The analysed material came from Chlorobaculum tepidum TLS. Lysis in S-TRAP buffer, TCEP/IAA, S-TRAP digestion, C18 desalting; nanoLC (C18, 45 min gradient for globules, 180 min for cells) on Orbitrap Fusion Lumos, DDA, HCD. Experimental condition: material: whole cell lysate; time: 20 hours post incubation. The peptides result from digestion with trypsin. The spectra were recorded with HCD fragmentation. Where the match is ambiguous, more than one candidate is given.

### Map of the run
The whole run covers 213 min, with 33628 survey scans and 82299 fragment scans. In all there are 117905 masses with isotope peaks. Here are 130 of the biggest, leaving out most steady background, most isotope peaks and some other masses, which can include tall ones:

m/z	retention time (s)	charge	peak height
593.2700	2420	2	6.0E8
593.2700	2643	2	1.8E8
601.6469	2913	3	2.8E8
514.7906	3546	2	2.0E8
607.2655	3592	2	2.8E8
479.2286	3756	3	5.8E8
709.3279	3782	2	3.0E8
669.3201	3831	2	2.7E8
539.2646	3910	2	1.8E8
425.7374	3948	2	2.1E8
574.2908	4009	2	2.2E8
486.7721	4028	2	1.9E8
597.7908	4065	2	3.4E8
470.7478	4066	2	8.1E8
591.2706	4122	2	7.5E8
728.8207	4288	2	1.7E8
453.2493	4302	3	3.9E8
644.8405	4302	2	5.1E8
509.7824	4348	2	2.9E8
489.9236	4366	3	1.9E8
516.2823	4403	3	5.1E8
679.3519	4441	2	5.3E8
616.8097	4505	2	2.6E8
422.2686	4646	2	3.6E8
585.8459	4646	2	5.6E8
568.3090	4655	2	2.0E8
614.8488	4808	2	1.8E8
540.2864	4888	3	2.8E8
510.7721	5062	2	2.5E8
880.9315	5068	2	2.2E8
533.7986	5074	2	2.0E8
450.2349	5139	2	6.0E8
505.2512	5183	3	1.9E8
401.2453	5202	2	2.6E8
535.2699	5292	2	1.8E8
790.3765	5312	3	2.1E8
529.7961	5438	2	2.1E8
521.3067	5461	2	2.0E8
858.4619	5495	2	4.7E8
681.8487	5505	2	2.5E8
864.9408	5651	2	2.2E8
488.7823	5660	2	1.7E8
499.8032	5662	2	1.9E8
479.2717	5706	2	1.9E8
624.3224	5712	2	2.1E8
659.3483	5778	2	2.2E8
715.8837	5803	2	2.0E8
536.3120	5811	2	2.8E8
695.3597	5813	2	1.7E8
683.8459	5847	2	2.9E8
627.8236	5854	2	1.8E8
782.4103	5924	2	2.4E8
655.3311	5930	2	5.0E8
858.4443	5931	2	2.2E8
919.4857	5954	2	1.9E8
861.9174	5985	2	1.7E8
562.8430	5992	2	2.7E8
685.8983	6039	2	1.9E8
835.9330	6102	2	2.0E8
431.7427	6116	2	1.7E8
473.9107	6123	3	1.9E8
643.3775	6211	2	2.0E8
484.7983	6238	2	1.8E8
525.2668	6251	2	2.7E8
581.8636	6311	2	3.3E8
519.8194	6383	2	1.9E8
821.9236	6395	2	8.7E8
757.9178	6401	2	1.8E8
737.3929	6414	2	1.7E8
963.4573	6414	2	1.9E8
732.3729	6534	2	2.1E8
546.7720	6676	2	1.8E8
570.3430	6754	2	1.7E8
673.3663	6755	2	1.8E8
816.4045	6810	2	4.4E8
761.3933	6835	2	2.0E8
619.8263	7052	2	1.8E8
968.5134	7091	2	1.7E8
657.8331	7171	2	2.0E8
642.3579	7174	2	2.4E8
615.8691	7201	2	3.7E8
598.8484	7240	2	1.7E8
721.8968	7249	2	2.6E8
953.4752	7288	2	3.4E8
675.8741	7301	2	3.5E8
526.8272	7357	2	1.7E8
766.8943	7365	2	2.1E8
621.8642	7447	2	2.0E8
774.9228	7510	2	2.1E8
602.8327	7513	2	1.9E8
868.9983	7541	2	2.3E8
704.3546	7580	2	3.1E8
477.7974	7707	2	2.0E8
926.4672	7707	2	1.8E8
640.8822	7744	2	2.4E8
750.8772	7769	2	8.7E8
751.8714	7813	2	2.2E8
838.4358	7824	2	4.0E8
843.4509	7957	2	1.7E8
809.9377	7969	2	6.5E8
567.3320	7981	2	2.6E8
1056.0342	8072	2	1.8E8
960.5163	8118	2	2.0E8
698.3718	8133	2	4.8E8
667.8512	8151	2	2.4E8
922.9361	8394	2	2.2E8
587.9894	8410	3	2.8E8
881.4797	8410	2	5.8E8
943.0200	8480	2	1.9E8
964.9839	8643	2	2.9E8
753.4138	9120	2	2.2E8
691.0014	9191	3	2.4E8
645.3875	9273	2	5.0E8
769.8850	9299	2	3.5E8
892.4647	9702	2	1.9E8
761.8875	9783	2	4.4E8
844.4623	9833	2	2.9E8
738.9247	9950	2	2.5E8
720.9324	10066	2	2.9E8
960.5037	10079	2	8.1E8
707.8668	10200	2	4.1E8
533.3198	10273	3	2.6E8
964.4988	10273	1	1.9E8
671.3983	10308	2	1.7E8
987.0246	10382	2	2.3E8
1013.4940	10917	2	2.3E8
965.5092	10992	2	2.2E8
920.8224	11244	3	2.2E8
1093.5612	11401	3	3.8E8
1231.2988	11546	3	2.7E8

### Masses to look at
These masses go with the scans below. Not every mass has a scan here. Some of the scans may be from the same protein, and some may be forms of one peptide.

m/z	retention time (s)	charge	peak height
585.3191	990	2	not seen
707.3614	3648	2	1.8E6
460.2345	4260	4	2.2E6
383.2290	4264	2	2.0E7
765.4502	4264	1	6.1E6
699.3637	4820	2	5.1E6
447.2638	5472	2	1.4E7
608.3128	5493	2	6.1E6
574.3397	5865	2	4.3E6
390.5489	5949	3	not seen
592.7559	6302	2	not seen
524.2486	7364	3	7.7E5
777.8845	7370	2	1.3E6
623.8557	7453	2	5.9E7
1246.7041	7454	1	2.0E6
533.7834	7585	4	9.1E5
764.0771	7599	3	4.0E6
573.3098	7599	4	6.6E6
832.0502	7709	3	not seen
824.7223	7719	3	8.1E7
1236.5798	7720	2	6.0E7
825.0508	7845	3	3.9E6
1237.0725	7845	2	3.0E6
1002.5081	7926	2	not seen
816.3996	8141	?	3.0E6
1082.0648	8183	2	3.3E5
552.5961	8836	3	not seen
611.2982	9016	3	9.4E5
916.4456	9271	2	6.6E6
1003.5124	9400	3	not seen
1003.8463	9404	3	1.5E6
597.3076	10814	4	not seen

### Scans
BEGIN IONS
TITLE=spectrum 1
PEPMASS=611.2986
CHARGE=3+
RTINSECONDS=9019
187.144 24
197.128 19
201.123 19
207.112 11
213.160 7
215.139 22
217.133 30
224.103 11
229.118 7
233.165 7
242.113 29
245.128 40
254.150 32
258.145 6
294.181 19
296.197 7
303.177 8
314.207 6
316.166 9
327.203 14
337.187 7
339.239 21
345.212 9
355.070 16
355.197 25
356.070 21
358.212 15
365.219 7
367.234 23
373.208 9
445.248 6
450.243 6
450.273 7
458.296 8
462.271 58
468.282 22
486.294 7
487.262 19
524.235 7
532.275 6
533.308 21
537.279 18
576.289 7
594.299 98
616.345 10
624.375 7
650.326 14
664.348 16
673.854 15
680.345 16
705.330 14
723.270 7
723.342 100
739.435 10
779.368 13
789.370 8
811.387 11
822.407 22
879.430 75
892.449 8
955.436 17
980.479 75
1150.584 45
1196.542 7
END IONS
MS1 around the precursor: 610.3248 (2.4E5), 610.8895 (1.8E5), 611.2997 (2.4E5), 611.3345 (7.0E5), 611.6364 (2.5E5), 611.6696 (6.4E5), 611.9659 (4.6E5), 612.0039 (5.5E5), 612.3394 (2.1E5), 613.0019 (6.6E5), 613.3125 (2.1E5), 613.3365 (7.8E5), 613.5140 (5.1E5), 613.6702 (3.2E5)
Best candidate: LTPFISSMGSM(ox)MAPAFK, medium, 65%; else LTPFISSMGSMM(ox)APAFK, very low, 35%
Protein: Heat shock protein, Hsp20 family (CT1970, Q8KB28)
Interpreted peaks (best match):
294.181 y_2
365.219 y_3
462.271 y_4
533.308 y_5
664.348 y_6
811.387 y_7
955.436 y_9
215.139 b_2
445.248 y_4-NH3
1196.542 y_12-CH4SO
197.128 b_2-H2O
187.144 a_2
Likely also present: YGLDGLSTMIEYGASPR (3+, m/z 610.63): y_5 487.262, y_6 650.326, y_7 779.368, y_8 892.449

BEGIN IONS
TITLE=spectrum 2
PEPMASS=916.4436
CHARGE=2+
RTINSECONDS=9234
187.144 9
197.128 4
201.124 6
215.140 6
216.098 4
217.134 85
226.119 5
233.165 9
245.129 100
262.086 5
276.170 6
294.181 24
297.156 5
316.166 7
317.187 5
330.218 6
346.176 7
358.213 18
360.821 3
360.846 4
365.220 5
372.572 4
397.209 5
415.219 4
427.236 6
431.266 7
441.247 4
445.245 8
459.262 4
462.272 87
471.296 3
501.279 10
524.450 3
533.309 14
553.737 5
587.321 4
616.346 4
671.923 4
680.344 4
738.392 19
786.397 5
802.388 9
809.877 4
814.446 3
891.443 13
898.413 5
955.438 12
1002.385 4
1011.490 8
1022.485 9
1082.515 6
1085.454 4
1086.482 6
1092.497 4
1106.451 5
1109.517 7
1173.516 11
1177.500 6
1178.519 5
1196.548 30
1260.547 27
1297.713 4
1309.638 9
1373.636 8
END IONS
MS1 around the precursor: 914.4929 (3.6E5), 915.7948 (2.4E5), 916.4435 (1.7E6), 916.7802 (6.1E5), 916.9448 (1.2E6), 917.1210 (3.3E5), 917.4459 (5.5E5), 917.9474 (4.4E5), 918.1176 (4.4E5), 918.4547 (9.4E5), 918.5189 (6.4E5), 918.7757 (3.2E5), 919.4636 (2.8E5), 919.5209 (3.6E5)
Best candidate: LTPFISSMGSMM(ox)APAFK, fairly high, 90%; else LTPFISSMGSM(ox)MAPAFK, very low, 5%
Protein: Heat shock protein, Hsp20 family (CT1970, Q8KB28)
Interpreted peaks (best match):
294.181 y_2
365.220 y_3
462.272 y_4
533.309 y_5
680.344 y_6
898.413 y_8
955.438 y_9
1086.482 y_10
1173.516 y_11
1260.547 y_12
1373.636 y_13
215.140 b_2
459.262 b_4
276.170 y_2-H2O
445.245 y_4-NH3
616.346 y_6-CH4SO
891.443 y_9-CH4SO
1022.485 y_10-CH4SO
1109.517 y_11-CH4SO
1196.548 y_12-CH4SO
1309.638 y_13-CH4SO
197.128 b_2-H2O
441.247 b_4-H2O
187.144 a_2
431.266 a_4
316.166 int. PAF
346.176 int. TPF
358.213 int. PFI

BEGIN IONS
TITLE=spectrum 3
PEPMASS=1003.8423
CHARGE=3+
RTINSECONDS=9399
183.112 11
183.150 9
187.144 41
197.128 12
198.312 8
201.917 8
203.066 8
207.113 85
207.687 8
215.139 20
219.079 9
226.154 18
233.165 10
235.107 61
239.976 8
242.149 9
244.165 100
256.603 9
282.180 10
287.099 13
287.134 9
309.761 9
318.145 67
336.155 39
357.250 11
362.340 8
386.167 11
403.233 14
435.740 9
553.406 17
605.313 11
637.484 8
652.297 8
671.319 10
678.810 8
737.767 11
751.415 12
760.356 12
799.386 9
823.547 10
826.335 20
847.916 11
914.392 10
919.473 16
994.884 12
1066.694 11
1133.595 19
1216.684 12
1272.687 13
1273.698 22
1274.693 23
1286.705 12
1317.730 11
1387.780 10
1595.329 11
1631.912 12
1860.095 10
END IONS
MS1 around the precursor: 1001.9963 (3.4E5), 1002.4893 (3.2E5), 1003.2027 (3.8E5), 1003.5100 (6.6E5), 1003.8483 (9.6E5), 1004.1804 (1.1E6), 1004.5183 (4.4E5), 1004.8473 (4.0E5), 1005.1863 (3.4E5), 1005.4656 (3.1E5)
Best candidate: SFTIGDNVDSDNITAN(deam)YDNGVLKVVIPK, very low, 25%; else SFTIGDNVDSDNITANYDNGVLKVVIPK as its M+1 isotope, very low, 10%; else SFTIGDNVDSDN(deam)ITANYDNGVLKVVIPK, very low, 10%; else SFTIGDN(deam)VDSDNITANYDNGVLKVVIPK, very low, 5%
Protein: Heat shock protein, Hsp20 family (CT1970, Q8KB28), if the peptide is right
Interpreted peaks (best match):
244.165 y_2
357.250 y_3
1066.694 y_10
1631.912 y_15
235.107 b_2
336.155 b_3
226.154 y_2-H2O
318.145 b_3-H2O
207.113 a_2
287.099 int. GDN
386.167 int. GDNV

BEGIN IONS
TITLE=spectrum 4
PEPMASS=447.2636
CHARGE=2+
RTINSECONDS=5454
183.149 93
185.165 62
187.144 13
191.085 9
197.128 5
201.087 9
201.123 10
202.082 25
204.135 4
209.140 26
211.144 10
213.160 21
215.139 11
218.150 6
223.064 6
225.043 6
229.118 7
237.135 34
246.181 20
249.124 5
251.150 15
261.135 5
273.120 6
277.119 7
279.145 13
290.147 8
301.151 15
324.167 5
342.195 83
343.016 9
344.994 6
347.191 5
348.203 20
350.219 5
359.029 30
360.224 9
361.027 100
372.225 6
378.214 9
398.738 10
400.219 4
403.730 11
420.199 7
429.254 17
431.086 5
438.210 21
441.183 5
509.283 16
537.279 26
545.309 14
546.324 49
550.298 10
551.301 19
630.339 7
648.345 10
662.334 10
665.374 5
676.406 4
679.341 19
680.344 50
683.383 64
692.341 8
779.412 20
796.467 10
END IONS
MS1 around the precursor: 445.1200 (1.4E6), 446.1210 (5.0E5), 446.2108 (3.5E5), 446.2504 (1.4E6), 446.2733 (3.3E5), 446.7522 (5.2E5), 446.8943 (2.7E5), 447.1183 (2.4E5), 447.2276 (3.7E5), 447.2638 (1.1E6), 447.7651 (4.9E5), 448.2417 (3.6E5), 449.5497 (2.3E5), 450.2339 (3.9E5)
Best candidate: PIHVSNVK, fairly high, 95%
Protein: Large ribosomal subunit protein uL24 (rplX, Q8KAI3)
Interpreted peaks:
246.181 y_2
360.224 y_3
546.324 y_5
683.383 y_6
342.195 y_6²⁺
796.467 y_7
398.738 y_7²⁺
211.144 b_2
348.203 b_3
648.345 b_6
665.374 y_6-H2O
630.339 b_6-H2O
183.149 a_2
301.151 int. VSN
324.167 int. HVS
350.219 int. IHV
400.219 int. VSNV
438.210 int. HVSN

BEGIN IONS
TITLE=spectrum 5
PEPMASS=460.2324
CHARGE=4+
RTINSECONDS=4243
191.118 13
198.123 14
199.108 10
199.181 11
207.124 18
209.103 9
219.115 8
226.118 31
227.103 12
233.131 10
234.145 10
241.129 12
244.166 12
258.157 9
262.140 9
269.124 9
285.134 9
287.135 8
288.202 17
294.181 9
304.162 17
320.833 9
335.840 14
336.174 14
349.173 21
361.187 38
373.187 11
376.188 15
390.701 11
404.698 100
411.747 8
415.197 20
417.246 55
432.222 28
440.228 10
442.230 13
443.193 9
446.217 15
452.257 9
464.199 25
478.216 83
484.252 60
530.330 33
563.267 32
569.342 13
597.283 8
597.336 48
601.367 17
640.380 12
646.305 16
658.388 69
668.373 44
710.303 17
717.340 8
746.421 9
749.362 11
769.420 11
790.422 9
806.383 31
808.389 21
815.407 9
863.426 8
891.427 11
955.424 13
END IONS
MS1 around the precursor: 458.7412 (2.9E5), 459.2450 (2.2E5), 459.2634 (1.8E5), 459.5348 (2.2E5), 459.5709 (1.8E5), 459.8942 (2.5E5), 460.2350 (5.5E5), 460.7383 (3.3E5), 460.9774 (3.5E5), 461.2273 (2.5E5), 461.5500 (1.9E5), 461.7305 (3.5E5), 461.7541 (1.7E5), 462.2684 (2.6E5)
Best candidate: HMRPTQGM(ox)PQGAIIER, high, 99%
Protein: Large ribosomal subunit protein uL24 (rplX, Q8KAI3)
Interpreted peaks:
304.162 y_2
417.246 y_3
530.330 y_4
601.367 y_5
658.388 y_6
376.188 b_6²⁺
808.389 b_7
404.698 b_7²⁺
955.424 b_8
478.216 b_8²⁺
287.135 y_2-NH3
640.380 y_6-H2O
769.420 y_7-NH3
891.427 b_8-CH4SO

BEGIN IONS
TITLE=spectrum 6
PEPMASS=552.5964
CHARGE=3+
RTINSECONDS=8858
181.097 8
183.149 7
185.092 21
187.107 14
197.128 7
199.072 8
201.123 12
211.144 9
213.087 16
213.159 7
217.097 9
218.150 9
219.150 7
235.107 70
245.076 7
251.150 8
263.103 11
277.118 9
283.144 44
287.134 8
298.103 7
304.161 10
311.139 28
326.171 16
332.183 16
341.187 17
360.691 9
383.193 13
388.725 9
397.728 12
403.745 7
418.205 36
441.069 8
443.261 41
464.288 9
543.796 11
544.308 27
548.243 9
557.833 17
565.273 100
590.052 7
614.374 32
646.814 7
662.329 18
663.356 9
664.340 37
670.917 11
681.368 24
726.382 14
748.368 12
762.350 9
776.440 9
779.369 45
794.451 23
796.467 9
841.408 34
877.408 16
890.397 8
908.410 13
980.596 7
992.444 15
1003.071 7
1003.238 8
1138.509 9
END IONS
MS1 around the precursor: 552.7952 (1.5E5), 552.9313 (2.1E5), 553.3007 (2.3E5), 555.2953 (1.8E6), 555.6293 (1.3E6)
Best candidate: DPLKM(ox)FEDVFNER, high, 99%
Protein: Heat shock protein, Hsp20 family (CT1970, Q8KB28)
Interpreted peaks:
304.161 y_2
418.205 y_3
565.273 y_4
283.144 y_4²⁺
664.340 y_5
779.369 y_6
908.410 y_7
213.087 b_2
326.171 b_3
748.368 b_6
877.408 b_7
992.444 b_8
287.134 y_2-NH3
548.243 y_4-NH3
762.350 y_6-NH3
890.397 y_7-H2O
1138.509 y_9-CH4SO
185.092 a_2

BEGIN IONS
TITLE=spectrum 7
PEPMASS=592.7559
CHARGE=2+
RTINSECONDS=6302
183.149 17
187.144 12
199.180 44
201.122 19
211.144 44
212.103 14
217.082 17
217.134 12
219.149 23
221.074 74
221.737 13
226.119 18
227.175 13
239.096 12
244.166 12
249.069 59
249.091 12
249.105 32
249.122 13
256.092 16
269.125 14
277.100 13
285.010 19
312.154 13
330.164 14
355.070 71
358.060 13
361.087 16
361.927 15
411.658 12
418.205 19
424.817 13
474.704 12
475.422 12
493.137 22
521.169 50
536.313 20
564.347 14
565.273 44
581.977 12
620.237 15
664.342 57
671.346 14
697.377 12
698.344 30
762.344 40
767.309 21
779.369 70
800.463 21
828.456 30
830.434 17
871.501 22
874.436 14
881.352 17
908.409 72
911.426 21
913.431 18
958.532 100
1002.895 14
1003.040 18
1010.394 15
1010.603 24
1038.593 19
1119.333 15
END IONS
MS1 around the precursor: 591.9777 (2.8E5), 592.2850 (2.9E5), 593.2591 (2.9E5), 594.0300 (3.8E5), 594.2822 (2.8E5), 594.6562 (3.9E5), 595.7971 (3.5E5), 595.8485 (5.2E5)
Best candidate: not identified

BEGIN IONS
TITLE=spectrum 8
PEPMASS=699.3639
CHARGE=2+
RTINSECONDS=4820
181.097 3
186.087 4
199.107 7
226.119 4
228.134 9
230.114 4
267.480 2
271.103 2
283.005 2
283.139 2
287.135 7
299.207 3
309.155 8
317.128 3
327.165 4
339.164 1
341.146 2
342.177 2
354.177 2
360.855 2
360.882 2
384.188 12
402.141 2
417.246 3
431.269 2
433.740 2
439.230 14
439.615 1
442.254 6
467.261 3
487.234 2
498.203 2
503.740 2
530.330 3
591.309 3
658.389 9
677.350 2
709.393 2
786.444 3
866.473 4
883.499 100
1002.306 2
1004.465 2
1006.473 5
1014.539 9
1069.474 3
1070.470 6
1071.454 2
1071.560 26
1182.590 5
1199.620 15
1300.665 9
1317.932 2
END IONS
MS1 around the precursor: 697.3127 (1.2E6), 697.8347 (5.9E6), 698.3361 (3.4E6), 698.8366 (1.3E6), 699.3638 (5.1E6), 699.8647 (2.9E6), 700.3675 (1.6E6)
Against scan 5, the neutral mass is about 440.19 Da lighter. Recurring here: that scan's y_3, y_4 and y_6.
Best candidate: PTQGMPQGAIIER, high, 99%
Protein: Large ribosomal subunit protein uL24 (rplX, Q8KAI3)
Interpreted peaks:
417.246 y_3
530.330 y_4
658.389 y_6
786.444 y_7
883.499 y_8
442.254 y_8²⁺
1014.539 y_9
1071.560 y_10
1199.620 y_11
1300.665 y_12
199.107 b_2
327.165 b_3
384.188 b_4
287.135 y_2-NH3
866.473 y_8-NH3
433.740 y_8-NH3²⁺
1182.590 y_11-NH3
591.309 y_11-H2O²⁺
181.097 b_2-H2O
309.155 b_3-H2O
498.203 b_5-NH3
186.087 int. QG
226.119 int. PQ
230.114 int. TQ
283.139 int. PQG
317.128 int. QGM
354.177 int. PQGA
467.261 int. PQGAI

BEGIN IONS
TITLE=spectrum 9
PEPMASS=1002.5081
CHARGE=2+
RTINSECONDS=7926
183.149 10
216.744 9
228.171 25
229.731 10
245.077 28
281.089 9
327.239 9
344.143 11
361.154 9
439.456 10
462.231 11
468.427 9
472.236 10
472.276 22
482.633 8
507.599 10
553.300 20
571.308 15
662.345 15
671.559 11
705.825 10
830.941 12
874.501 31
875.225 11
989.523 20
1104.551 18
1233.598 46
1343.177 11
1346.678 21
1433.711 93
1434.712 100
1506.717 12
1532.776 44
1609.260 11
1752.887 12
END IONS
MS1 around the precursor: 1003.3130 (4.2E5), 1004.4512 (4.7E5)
Best candidate: EDVKVSIEDDVISISAER, high, 99%
Protein: Heat shock protein, Hsp20 family (CT1970, Q8KB28)
Interpreted peaks:
462.231 y_4
662.345 y_6
874.501 y_8
989.523 y_9
1104.551 y_10
1233.598 y_11
1346.678 y_12
1433.711 y_13
1532.776 y_14
830.941 y_15²⁺
245.077 b_2
344.143 b_3
472.236 b_4
571.308 b_5
553.300 b_5-H2O
228.171 int. VK
327.239 int. VKV
1434.712 y_13 isotope

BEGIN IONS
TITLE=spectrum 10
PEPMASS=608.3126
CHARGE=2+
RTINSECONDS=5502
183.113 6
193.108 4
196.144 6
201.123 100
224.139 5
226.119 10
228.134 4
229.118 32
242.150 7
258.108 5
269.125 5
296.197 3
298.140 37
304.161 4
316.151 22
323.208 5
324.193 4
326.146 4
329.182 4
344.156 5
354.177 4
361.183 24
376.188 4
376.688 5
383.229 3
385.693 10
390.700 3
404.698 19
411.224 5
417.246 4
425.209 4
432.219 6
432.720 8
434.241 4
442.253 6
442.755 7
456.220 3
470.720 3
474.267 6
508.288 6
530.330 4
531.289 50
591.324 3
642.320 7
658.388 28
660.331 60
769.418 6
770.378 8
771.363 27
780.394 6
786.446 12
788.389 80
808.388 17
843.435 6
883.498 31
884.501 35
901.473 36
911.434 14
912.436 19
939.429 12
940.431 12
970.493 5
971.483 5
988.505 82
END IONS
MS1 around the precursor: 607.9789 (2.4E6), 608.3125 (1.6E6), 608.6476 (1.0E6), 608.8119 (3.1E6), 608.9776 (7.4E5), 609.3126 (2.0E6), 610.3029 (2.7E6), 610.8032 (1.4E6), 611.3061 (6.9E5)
Relative to scan 5, this peptide measures about 622.29 Da lighter. Shared peaks include that scan's y_2, y_3, y_4 and y_6.
Best candidate: QGM(ox)PQGAIIER, medium, 75%
Protein: Large ribosomal subunit protein uL24 (rplX, Q8KAI3), if the peptide is right
Interpreted peaks:
304.161 y_2
417.246 y_3
530.330 y_4
658.388 y_6
786.446 y_7
883.498 y_8
442.253 y_8²⁺
769.418 y_7-NH3
269.125 b_3-CH4SO
884.501 y_8 isotope

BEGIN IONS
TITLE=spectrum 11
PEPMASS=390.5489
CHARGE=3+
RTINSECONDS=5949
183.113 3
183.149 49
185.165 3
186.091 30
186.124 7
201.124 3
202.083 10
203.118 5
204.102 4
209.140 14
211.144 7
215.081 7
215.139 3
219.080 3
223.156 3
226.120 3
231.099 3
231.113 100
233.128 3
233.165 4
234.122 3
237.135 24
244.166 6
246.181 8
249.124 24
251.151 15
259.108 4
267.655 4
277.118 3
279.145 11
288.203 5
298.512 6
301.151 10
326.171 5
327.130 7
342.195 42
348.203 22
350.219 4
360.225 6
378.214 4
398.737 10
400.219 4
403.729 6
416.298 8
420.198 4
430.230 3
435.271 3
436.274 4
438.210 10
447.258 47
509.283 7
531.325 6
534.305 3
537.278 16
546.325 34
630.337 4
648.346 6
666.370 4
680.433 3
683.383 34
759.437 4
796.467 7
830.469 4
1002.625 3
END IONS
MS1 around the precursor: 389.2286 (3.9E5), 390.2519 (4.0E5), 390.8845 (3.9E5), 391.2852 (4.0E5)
Against scan 4, this peptide measures about 276.11 Da heavier. Shared peaks include scan 4's y_2, y_3, y_5, y_6, y_6²⁺, y_7 and y_7²⁺.
Best candidate: EFPIHVSNVK, high, 99%
Protein: Large ribosomal subunit protein uL24 (rplX, Q8KAI3)
Interpreted peaks:
246.181 y_2
360.225 y_3
447.258 y_4
546.325 y_5
683.383 y_6
342.195 y_6²⁺
796.467 y_7
398.737 y_7²⁺
298.512 y_8³⁺
277.118 b_2
430.230 y_4-NH3
259.108 b_2-H2O
249.124 a_2
301.151 int. VSN
348.203 int. PIH
350.219 int. IHV
400.219 int. VSNV
438.210 int. HVSN
534.305 int. PIHVS
648.346 int. PIHVSN

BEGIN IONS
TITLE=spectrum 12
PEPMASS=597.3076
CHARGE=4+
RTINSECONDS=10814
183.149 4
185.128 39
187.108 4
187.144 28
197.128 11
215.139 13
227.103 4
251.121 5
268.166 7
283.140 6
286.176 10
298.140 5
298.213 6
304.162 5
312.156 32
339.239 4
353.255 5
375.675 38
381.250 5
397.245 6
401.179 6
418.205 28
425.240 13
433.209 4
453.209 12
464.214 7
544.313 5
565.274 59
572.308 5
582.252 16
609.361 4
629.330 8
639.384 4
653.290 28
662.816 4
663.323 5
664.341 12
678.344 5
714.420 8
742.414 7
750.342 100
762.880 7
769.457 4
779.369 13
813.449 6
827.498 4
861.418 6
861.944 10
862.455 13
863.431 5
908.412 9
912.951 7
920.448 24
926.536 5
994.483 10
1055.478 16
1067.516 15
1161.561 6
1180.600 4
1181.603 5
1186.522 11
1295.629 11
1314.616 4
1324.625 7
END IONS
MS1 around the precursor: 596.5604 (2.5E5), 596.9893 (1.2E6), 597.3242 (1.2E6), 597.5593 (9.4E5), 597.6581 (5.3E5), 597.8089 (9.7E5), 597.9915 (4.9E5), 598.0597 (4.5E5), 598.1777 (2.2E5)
Against scan 6, this peptide measures about 730.43 Da heavier. Recurring here: scan 6's y_2, y_3, y_4, y_4²⁺, y_5, y_6 and y_7.
Best candidate: ALTLYGKDPLKMFEDVFNER, high, 99%
Protein: Heat shock protein, Hsp20 family (CT1970, Q8KB28)
Interpreted peaks:
304.162 y_2
418.205 y_3
565.274 y_4
283.140 y_4²⁺
664.341 y_5
779.369 y_6
908.412 y_7
1055.478 y_8
1186.522 y_9
1314.616 y_10
762.880 y_12²⁺
912.951 y_15²⁺
994.483 y_16²⁺
663.323 y_16³⁺
185.128 b_2
286.176 b_3
861.944 b_15²⁺
401.179 y_3-NH3
268.166 b_3-H2O
381.250 b_4-H2O
544.313 b_5-H2O
339.239 int. PLK
464.214 int. YGKD

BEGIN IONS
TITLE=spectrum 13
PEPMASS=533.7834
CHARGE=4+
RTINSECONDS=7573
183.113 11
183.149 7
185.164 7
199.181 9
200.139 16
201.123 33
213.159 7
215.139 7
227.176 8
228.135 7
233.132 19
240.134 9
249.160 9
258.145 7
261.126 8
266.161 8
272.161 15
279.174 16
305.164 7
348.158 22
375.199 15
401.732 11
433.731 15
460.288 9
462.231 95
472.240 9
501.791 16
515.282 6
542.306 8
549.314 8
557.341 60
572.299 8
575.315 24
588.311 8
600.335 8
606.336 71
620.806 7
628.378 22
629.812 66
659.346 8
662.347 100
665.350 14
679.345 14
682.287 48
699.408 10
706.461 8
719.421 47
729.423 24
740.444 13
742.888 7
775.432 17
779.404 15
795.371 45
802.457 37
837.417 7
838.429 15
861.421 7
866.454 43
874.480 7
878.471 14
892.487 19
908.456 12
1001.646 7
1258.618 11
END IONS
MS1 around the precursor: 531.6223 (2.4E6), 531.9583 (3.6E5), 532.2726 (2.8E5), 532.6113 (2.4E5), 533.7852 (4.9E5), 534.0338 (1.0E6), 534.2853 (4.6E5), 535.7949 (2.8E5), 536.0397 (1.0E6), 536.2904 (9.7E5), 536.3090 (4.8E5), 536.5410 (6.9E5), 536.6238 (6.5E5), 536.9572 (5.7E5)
Against scan 9, this peptide measures about 128.10 Da heavier. Shared peaks include that scan's y_4 and y_6. Moved by the same mass: scan 9's b_3 to 472.240 (b_4 here), b_4 to 600.335 (b_5 here), b_5 to 699.408 (b_6 here).
Best candidate: KEDVKVSIEDDVISISAER, high, 99%
Protein: Heat shock protein, Hsp20 family (CT1970, Q8KB28)
Interpreted peaks:
375.199 y_3
462.231 y_4
575.315 y_5
662.347 y_6
775.432 y_7
258.145 b_2
472.240 b_4
600.335 b_5
699.408 b_6
572.299 b_10²⁺
1258.618 b_11
629.812 b_11²⁺
679.345 b_12²⁺
779.404 b_14²⁺
240.134 b_2-H2O
620.806 b_11-H2O²⁺
272.161 int. ISA
Likely also present: SIM(ox)IGLNFR (2+, m/z 533.79): b_2 201.123, b_3 348.158, y_4 549.314, y_5 606.336, y_6 719.421, y_7 866.454

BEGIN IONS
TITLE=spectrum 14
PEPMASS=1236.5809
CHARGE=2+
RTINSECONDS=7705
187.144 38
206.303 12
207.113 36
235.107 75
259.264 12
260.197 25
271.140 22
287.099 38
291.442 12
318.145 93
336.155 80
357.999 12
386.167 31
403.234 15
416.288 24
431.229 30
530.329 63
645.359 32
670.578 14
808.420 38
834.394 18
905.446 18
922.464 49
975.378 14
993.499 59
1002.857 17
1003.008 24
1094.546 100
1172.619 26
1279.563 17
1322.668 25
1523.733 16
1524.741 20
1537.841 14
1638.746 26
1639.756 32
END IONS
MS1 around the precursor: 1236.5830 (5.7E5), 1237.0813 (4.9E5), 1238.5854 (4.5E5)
Best candidate: SFTIGDNVDSDNITANYDNGVLK, high, 99%
Protein: Heat shock protein, Hsp20 family (CT1970, Q8KB28)
Interpreted peaks:
260.197 y_2
416.288 y_4
530.329 y_5
645.359 y_6
808.420 y_7
922.464 y_8
993.499 y_9
1094.546 y_10
1523.733 y_14
1638.746 y_15
235.107 b_2
336.155 b_3
834.394 b_8
318.145 b_3-H2O
431.229 b_4-H2O
207.113 a_2
271.140 int. NGV
287.099 int. GDN
386.167 int. GDNV
1524.741 y_14 isotope
1639.756 y_15 isotope

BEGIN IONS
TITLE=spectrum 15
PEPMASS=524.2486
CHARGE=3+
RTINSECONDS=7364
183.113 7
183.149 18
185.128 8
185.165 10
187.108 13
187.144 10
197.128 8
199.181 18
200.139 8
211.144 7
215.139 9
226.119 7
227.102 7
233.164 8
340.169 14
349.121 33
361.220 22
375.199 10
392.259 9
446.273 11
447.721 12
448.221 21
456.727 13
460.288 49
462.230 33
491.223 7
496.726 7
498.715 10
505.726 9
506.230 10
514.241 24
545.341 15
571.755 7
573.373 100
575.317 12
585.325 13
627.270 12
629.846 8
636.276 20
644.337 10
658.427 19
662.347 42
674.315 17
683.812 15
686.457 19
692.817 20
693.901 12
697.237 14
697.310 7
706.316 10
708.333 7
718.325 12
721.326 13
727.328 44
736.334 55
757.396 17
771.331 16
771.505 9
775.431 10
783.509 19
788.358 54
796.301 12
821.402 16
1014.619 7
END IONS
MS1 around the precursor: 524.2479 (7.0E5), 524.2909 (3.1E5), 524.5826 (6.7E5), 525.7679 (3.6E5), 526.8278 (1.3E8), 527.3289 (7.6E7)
Relative to scan 13, the neutral mass is about 561.38 Da lighter. The peaks in common include scan 13's y_3, y_4, y_5, y_6 and y_7. Shifted by that mass: scan 13's b_11 to 697.237 (b_6 here).
Best candidate: VSIEDDVISISAER with a calcium ion in place of two protons (+37.947 Da) (unlocalised), fairly high, 90%
Protein: Heat shock protein, Hsp20 family (CT1970, Q8KB28)
Interpreted peaks:
375.199 y_3
462.230 y_4
575.317 y_5
662.347 y_6
775.431 y_7
514.241 y_9²⁺
571.755 y_10²⁺
636.276 y_11²⁺
692.817 y_12²⁺
736.334 y_13²⁺
491.223 y_13³⁺
187.108 b_2
697.237 b_6
796.301 b_7
644.337 y_6-H2O
505.726 y_9-NH3²⁺
627.270 y_11-H2O²⁺
683.812 y_12-H2O²⁺
727.328 y_13-H2O²⁺
506.230 y_9-NH3²⁺ isotope

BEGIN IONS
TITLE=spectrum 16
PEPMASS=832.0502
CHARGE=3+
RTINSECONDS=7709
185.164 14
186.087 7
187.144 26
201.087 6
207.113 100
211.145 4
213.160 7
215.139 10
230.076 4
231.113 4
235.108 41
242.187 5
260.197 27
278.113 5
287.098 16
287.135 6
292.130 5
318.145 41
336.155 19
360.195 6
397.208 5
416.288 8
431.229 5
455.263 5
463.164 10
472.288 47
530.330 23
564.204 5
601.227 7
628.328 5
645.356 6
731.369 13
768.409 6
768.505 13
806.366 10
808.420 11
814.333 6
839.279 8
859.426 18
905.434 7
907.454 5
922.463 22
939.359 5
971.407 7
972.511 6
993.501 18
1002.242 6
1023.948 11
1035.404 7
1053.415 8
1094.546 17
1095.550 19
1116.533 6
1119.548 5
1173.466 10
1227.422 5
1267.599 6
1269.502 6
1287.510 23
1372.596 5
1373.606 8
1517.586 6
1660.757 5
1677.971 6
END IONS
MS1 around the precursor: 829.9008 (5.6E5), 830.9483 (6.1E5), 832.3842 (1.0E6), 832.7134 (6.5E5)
Relative to scan 14, the neutral mass is about 21.98 Da heavier. Shared peaks include scan 14's y_2, y_4, y_5, y_6, y_7, y_8, y_9 and y_10.
Best candidate: SFTIGDNVDSDNITANYDNGVLK with a sodium ion in place of a proton (+21.982 Da); the site is not settled, fairly high, 90%
Protein: Heat shock protein, Hsp20 family (CT1970, Q8KB28)
Interpreted peaks:
260.197 y_2
416.288 y_4
530.330 y_5
645.356 y_6
808.420 y_7
922.463 y_8
993.501 y_9
1094.546 y_10
235.108 b_2
336.155 b_3
971.407 b_9
1173.466 b_11
1287.510 b_12
242.187 y_2-H2O
628.328 y_6-NH3
905.434 y_8-NH3
318.145 b_3-H2O
431.229 b_4-H2O
1269.502 b_12-H2O
207.113 a_2
185.164 int. VL-CO
186.087 int. AN
187.144 int. TI-CO
213.160 int. VL
215.139 int. TI
230.076 int. DN
278.113 int. NY
287.098 int. GDN
287.135 int. TAN
1095.550 y_10 isotope

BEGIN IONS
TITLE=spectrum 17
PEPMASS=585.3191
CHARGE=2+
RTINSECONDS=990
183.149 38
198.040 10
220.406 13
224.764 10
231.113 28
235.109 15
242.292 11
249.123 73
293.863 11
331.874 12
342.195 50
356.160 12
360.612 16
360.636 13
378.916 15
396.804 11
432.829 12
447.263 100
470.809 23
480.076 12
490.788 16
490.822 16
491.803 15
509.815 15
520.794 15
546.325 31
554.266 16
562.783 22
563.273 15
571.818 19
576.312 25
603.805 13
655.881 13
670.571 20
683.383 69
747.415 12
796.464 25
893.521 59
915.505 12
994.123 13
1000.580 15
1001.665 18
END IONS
The same neutral mass as scan 11, at another charge, but 83 min earlier. Shared peaks include that scan's y_5, y_6, y_6²⁺ and y_7.
Best candidate: EFPIHVSNVK, high, 99%
Protein: Large ribosomal subunit protein uL24 (rplX, Q8KAI3)
Interpreted peaks:
546.325 y_5
683.383 y_6
342.195 y_6²⁺
796.464 y_7
893.521 y_8
520.794 y_9²⁺
356.160 b_3-H2O
249.123 a_2
576.312 precursor-H2O²⁺

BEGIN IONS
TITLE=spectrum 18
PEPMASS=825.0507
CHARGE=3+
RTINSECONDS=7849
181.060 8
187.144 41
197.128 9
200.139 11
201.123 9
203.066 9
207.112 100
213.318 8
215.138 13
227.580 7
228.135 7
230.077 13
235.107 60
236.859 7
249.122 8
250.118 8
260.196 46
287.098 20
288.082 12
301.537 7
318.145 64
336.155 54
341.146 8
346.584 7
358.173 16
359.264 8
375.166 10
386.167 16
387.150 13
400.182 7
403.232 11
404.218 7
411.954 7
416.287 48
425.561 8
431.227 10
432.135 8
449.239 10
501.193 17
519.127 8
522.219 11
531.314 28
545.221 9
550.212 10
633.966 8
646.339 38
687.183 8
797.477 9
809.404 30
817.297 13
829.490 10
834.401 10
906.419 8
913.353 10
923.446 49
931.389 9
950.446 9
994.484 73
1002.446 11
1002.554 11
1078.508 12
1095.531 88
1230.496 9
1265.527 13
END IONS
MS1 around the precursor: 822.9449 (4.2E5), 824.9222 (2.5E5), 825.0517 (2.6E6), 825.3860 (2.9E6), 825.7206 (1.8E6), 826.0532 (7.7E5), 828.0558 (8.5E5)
Relative to scan 14, this peptide measures about 0.98 Da heavier. Recurring here: that scan's b_2, b_3, b_8, y_2 and y_4. Shifted by that mass: scan 14's y_5 to 531.314, y_6 to 646.339, y_7 to 809.404, y_8 to 923.446, y_9 to 994.484.
Best candidate: SFTIGDNVDSDNITANYDN(deam)GVLK, high, 99%
Protein: Heat shock protein, Hsp20 family (CT1970, Q8KB28)
Interpreted peaks:
260.196 y_2
359.264 y_3
416.287 y_4
531.314 y_5
646.339 y_6
809.404 y_7
923.446 y_8
994.484 y_9
1095.531 y_10
235.107 b_2
336.155 b_3
449.239 b_4
834.401 b_8
1265.527 b_12
906.419 y_8-NH3
1078.508 y_10-NH3
318.145 b_3-H2O
431.227 b_4-H2O
207.112 a_2
187.144 int. TI-CO
197.128 int. TI-H2O
200.139 int. NI-CO
203.066 int. DS
215.138 int. TI
228.135 int. NI
230.077 int. DN
249.122 int. FT
287.098 int. GDN
288.082 int. DN(deam)G
386.167 int. GDNV
387.150 int. DN(deam)GV
400.182 int. IGDN
432.135 int. DSDN

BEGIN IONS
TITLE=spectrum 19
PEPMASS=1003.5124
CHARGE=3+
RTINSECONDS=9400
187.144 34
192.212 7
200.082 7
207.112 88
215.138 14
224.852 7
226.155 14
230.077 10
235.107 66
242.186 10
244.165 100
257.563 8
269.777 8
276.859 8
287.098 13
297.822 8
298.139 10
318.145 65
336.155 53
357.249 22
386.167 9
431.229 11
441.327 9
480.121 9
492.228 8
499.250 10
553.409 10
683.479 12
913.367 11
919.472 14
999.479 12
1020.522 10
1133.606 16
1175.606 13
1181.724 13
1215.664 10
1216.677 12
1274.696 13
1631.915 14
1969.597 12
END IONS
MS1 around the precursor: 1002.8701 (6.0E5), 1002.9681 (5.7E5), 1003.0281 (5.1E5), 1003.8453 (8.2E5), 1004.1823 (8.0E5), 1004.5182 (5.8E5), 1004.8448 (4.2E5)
Compared with scan 14, this peptide measures about 536.37 Da heavier. The peaks in common include scan 14's b_2 and b_3. Shifted by that mass: scan 14's y_6 to 1181.724 (y_11 here).
Best candidate: SFTIGDNVDSDNITANYDNGVLKVVIPK, low, 60%
Protein: Heat shock protein, Hsp20 family (CT1970, Q8KB28), if the peptide is right
Interpreted peaks:
244.165 y_2
357.249 y_3
683.479 y_6
1181.724 y_11
235.107 b_2
336.155 b_3
226.155 y_2-H2O
318.145 b_3-H2O
431.229 b_4-H2O
207.112 a_2
187.144 int. TI-CO
215.138 int. TI
230.077 int. DN
242.186 int. LK
287.098 int. GDN
386.167 int. GDNV

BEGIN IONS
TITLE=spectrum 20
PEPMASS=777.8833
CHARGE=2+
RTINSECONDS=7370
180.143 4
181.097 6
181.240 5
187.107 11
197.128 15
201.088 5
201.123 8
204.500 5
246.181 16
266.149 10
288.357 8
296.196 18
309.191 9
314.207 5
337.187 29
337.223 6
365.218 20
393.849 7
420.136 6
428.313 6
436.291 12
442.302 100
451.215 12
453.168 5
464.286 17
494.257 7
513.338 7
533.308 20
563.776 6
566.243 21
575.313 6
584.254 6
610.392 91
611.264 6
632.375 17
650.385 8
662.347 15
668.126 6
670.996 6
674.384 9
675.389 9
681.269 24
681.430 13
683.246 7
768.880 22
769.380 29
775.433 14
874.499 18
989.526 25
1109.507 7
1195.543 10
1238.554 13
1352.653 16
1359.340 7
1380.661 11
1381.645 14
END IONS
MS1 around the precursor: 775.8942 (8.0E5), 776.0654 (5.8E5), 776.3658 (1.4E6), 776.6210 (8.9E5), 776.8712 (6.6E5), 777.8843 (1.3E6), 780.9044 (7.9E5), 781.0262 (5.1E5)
Relative to scan 15, this peptide measures about 15.97 Da lighter. Shared peaks include scan 15's b_2, y_5, y_6 and y_7. Moved by the same mass: scan 15's b_6 to 681.269.
Best candidate: VSIEDDVISISAER with a sodium ion in place of a proton (+21.982 Da) (unlocalised), fairly high, 90%
Protein: Heat shock protein, Hsp20 family (CT1970, Q8KB28)
Interpreted peaks:
575.313 y_5
662.347 y_6
775.433 y_7
874.499 y_8
989.526 y_9
187.107 b_2
451.215 b_4
566.243 b_5
681.269 b_6
1380.661 b_13
1238.554 y_11-NH3
1352.653 a_13
768.880 precursor-H2O²⁺
296.196 int. ISI-H2O
314.207 int. ISI
769.380 precursor-H2O²⁺ isotope

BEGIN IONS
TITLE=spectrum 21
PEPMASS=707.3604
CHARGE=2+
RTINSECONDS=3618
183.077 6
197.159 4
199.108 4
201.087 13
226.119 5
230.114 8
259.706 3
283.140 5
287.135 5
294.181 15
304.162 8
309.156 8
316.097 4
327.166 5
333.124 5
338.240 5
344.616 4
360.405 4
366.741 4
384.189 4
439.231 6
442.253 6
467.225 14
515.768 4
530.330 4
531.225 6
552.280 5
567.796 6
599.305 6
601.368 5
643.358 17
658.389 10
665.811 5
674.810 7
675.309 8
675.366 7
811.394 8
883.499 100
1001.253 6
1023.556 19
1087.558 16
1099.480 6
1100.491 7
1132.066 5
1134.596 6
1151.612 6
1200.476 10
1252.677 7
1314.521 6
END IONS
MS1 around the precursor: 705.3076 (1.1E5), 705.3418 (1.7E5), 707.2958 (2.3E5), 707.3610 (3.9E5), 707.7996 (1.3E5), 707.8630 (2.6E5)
Compared with scan 8, this peptide measures about 15.99 Da heavier. The peaks in common include that scan's b_2, b_3, b_4, y_4, y_6, y_8 and y_8²⁺. Shifted by that mass: scan 8's y_10 to 1087.558.
Best candidate: PTQGM(ox)PQGAIIER, high, 99%
Protein: Large ribosomal subunit protein uL24 (rplX, Q8KAI3)
Interpreted peaks:
304.162 y_2
530.330 y_4
601.368 y_5
658.389 y_6
883.499 y_8
442.253 y_8²⁺
515.768 y_9²⁺
1087.558 y_10
199.108 b_2
327.166 b_3
384.189 b_4
531.225 b_5
287.135 y_2-NH3
1023.556 y_10-CH4SO
1151.612 y_11-CH4SO
599.305 y_11-H2O²⁺
309.156 b_3-H2O
467.225 b_5-CH4SO
675.366 precursor-CH4SO²⁺
226.119 int. PQ
230.114 int. TQ
283.140 int. PQG
333.124 int. QGM(ox)

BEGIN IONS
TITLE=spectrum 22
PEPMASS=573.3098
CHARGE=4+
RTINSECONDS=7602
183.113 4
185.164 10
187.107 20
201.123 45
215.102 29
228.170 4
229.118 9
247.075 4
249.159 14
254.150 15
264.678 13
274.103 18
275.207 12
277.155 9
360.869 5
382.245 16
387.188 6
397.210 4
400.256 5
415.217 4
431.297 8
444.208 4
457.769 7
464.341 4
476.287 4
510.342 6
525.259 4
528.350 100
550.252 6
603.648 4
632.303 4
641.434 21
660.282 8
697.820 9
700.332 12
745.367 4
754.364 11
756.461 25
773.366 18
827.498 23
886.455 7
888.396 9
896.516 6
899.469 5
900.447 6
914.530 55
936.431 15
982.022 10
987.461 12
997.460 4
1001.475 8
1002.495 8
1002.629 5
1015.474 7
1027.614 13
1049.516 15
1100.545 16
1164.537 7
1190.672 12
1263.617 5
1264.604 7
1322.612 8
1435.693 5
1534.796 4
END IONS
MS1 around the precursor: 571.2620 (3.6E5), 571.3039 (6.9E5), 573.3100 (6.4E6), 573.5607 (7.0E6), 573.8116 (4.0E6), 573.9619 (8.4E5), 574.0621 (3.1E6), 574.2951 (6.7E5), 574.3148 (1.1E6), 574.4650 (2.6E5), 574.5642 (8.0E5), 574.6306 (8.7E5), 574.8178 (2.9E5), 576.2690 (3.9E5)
Best candidate: VDISEDEKAIYLSADIPGVKK, high, 99%
Protein: Heat shock protein, Hsp20 family (CT1970, Q8KB28)
Interpreted peaks:
275.207 y_2
431.297 y_4
528.350 y_5
264.678 y_5²⁺
641.434 y_6
756.461 y_7
827.498 y_8
914.530 y_9
457.769 y_9²⁺
1027.614 y_10
1190.672 y_11
982.022 y_18²⁺
215.102 b_2
415.217 b_4
987.461 b_9
1100.545 b_10
1263.617 b_11
632.303 b_11²⁺
896.516 y_9-H2O
397.210 b_4-H2O
187.107 a_2
183.113 int. IS-H2O
201.123 int. IS
228.170 int. VK
229.118 int. DI
249.159 int. IY-CO
254.150 int. PGV
274.103 int. SAD
277.155 int. IY
382.245 int. PGVK
387.188 int. LSAD
444.208 int. DEKA
476.287 int. KAIY

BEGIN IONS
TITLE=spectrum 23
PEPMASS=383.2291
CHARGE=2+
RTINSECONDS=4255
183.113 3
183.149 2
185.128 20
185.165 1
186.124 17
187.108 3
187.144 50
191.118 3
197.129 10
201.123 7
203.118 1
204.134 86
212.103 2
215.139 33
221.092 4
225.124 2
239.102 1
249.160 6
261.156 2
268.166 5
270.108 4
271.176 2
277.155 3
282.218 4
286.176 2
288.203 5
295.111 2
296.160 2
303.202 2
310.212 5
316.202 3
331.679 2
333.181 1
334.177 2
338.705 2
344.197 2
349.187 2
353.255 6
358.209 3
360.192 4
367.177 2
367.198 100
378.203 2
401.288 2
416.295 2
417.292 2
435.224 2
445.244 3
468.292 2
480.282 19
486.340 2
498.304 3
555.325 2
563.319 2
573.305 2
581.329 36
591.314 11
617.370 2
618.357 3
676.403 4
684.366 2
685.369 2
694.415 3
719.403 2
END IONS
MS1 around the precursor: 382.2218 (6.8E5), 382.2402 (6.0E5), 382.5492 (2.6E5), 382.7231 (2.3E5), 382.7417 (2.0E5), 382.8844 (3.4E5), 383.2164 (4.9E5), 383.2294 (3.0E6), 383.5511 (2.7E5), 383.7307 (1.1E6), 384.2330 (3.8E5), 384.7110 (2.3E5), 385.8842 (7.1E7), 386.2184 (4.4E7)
Best candidate: ALTLYGK, high, 99%
Protein: Heat shock protein, Hsp20 family (CT1970, Q8KB28)
Interpreted peaks:
204.134 y_2
367.198 y_3
480.282 y_4
581.329 y_5
694.415 y_6
185.128 b_2
286.176 b_3
186.124 y_2-H2O
187.108 y_2-NH3
349.187 y_3-H2O
563.319 y_5-H2O
676.403 y_6-H2O
338.705 y_6-H2O²⁺
268.166 b_3-H2O
187.144 int. LT-CO
197.129 int. LT-H2O
215.139 int. LT
221.092 int. YG
249.160 int. LY-CO
277.155 int. LY
334.177 int. LYG
360.192 int. TLY-H2O
378.203 int. TLY
435.224 int. TLYG

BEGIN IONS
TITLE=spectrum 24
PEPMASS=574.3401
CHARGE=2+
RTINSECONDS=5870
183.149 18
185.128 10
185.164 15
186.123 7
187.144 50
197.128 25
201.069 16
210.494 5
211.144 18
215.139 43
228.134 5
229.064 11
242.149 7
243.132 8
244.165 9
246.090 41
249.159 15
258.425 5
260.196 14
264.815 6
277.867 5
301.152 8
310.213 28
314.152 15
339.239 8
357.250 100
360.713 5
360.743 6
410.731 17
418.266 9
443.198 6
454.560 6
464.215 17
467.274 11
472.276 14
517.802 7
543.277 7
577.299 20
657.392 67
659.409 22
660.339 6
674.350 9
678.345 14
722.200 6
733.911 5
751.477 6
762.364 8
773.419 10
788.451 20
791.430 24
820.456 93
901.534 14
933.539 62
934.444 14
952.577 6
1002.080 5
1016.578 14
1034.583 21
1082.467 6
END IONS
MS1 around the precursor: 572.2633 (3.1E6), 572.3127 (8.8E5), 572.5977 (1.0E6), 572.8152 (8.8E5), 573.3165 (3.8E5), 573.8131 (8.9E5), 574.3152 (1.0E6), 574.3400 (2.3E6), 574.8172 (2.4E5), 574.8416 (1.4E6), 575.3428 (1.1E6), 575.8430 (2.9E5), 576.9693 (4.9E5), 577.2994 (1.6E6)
Best candidate: LTLYGKDPLK, high, 99%
Protein: Heat shock protein, Hsp20 family (CT1970, Q8KB28)
Interpreted peaks:
260.196 y_2
357.250 y_3
472.276 y_4
657.392 y_6
820.456 y_7
410.731 y_7²⁺
933.539 y_8
467.274 y_8²⁺
1034.583 y_9
517.802 y_9²⁺
215.139 b_2
791.430 b_7
339.239 y_3-H2O
1016.578 y_9-H2O
197.128 b_2-H2O
310.213 b_3-H2O
773.419 b_7-H2O
187.144 a_2
183.149 int. PL-CO
186.123 int. GK
211.144 int. PL
301.152 int. GKD
464.215 int. YGKD

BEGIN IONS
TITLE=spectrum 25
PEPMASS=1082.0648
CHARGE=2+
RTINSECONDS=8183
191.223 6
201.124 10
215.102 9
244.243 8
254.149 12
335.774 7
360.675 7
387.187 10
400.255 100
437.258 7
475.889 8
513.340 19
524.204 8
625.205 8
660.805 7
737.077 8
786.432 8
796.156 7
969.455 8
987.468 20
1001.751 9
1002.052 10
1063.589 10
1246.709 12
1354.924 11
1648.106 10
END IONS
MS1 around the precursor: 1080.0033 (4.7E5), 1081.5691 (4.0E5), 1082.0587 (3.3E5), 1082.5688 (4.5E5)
Best candidate: VDISEDEKAIYLSADIPGVK as its M+1 isotope, fairly high, 90%
Protein: Heat shock protein, Hsp20 family (CT1970, Q8KB28)
Interpreted peaks:
400.255 y_4
513.340 y_5
786.432 y_8
1246.709 y_12
215.102 b_2
987.468 b_9
969.455 b_9-H2O
201.124 int. IS
254.149 int. PGV
387.187 int. LSAD

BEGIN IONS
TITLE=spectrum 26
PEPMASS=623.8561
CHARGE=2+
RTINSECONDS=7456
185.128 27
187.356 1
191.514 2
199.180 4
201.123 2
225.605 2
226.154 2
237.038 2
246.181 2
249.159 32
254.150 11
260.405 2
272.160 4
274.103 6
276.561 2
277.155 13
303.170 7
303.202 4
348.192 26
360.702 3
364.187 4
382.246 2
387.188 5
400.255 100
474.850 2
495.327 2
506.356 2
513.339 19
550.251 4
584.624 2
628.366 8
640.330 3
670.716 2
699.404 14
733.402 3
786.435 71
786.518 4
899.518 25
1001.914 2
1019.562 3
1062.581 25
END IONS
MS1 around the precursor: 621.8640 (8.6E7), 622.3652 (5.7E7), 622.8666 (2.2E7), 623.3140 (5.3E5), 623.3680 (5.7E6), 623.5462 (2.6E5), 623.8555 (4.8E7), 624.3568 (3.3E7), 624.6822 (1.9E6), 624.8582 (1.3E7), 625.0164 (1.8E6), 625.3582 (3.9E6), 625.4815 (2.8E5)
Best candidate: AIYLSADIPGVK, high, 99%
Protein: Heat shock protein, Hsp20 family (CT1970, Q8KB28)
Interpreted peaks:
246.181 y_2
303.202 y_3
400.255 y_4
513.339 y_5
628.366 y_6
699.404 y_7
786.435 y_8
899.518 y_9
1062.581 y_10
185.128 b_2
348.192 b_3
382.246 y_4-H2O
201.123 int. LS
249.159 int. IY-CO
254.150 int. PGV
272.160 int. LSA
274.103 int. SAD
277.155 int. IY
364.187 int. YLS
387.188 int. LSAD

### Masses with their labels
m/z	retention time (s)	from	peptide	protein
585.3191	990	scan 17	EFPIHVSNVK	rplX
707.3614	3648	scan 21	PTQGM(ox)PQGAIIER	rplX
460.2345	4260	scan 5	HMRPTQGM(ox)PQGAIIER	rplX
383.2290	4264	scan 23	ALTLYGK	Heat shock protein, Hsp20 family (Q8KB28)
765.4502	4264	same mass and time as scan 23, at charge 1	ALTLYGK	Heat shock protein, Hsp20 family (Q8KB28)
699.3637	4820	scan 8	PTQGMPQGAIIER	rplX
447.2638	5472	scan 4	PIHVSNVK	rplX
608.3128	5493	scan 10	QGM(ox)PQGAIIER (uncertain)	rplX, if the peptide is right
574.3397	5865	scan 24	LTLYGKDPLK	Heat shock protein, Hsp20 family (Q8KB28)
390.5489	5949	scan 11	EFPIHVSNVK	rplX
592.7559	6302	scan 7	unknown	-
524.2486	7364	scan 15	VSIEDDVISISAER and a calcium ion in place of two protons (+37.947 Da), position not fixed by the fragments	Heat shock protein, Hsp20 family (Q8KB28)
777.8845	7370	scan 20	VSIEDDVISISAER, carrying a sodium ion in place of a proton (+21.982 Da) at an undetermined site	Heat shock protein, Hsp20 family (Q8KB28)
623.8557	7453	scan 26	AIYLSADIPGVK	Heat shock protein, Hsp20 family (Q8KB28)
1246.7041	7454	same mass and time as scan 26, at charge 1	AIYLSADIPGVK	Heat shock protein, Hsp20 family (Q8KB28)
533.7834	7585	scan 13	KEDVKVSIEDDVISISAER	Heat shock protein, Hsp20 family (Q8KB28)
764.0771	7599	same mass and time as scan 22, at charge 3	VDISEDEKAIYLSADIPGVKK	Heat shock protein, Hsp20 family (Q8KB28)
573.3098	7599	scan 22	VDISEDEKAIYLSADIPGVKK	Heat shock protein, Hsp20 family (Q8KB28)
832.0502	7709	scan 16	SFTIGDNVDSDNITANYDNGVLK with a sodium ion in place of a proton (+21.982 Da); the site is not settled	Heat shock protein, Hsp20 family (Q8KB28)
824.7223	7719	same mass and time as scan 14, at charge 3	SFTIGDNVDSDNITANYDNGVLK	Heat shock protein, Hsp20 family (Q8KB28)
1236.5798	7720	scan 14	SFTIGDNVDSDNITANYDNGVLK	Heat shock protein, Hsp20 family (Q8KB28)
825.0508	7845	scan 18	SFTIGDNVDSDNITANYDN(deam)GVLK	Heat shock protein, Hsp20 family (Q8KB28)
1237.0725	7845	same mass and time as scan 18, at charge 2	SFTIGDNVDSDNITANYDN(deam)GVLK	Heat shock protein, Hsp20 family (Q8KB28)
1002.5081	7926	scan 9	EDVKVSIEDDVISISAER	Heat shock protein, Hsp20 family (Q8KB28)
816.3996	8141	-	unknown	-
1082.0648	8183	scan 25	VDISEDEKAIYLSADIPGVK as its M+1 isotope	Heat shock protein, Hsp20 family (Q8KB28)
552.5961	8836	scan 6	DPLKM(ox)FEDVFNER	Heat shock protein, Hsp20 family (Q8KB28)
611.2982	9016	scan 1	LTPFISSMGSM(ox)MAPAFK (site uncertain)	Heat shock protein, Hsp20 family (Q8KB28)
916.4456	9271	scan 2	LTPFISSMGSMM(ox)APAFK (site uncertain)	Heat shock protein, Hsp20 family (Q8KB28)
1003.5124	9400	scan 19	SFTIGDNVDSDNITANYDNGVLKVVIPK (uncertain)	Heat shock protein, Hsp20 family (Q8KB28), if the peptide is right
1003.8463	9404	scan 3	SFTIGDNVDSDNITAN(deam)YDNGVLKVVIPK (only a guess)	Heat shock protein, Hsp20 family (Q8KB28), if the peptide is right
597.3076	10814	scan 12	ALTLYGKDPLKMFEDVFNER	Heat shock protein, Hsp20 family (Q8KB28)

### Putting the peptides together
- Scans 1, 2, 6, 9, 12, 13, 14, 15, 16, 18, 20, 22, 23, 24, 25 and 26: 12 peptides of Heat shock protein, Hsp20 family (CT1970, Q8KB28). These scans cover residues 2-77 and 101-123 of its 142 residues. Scans 3 and 19 may belong here too.
- Scans 4, 5, 8, 11, 17 and 21: 4 peptides of Large ribosomal subunit protein uL24 (rplX, Q8KAI3). These scans cover residues 53-78 of its 80 residues. Scan 10 may belong here too.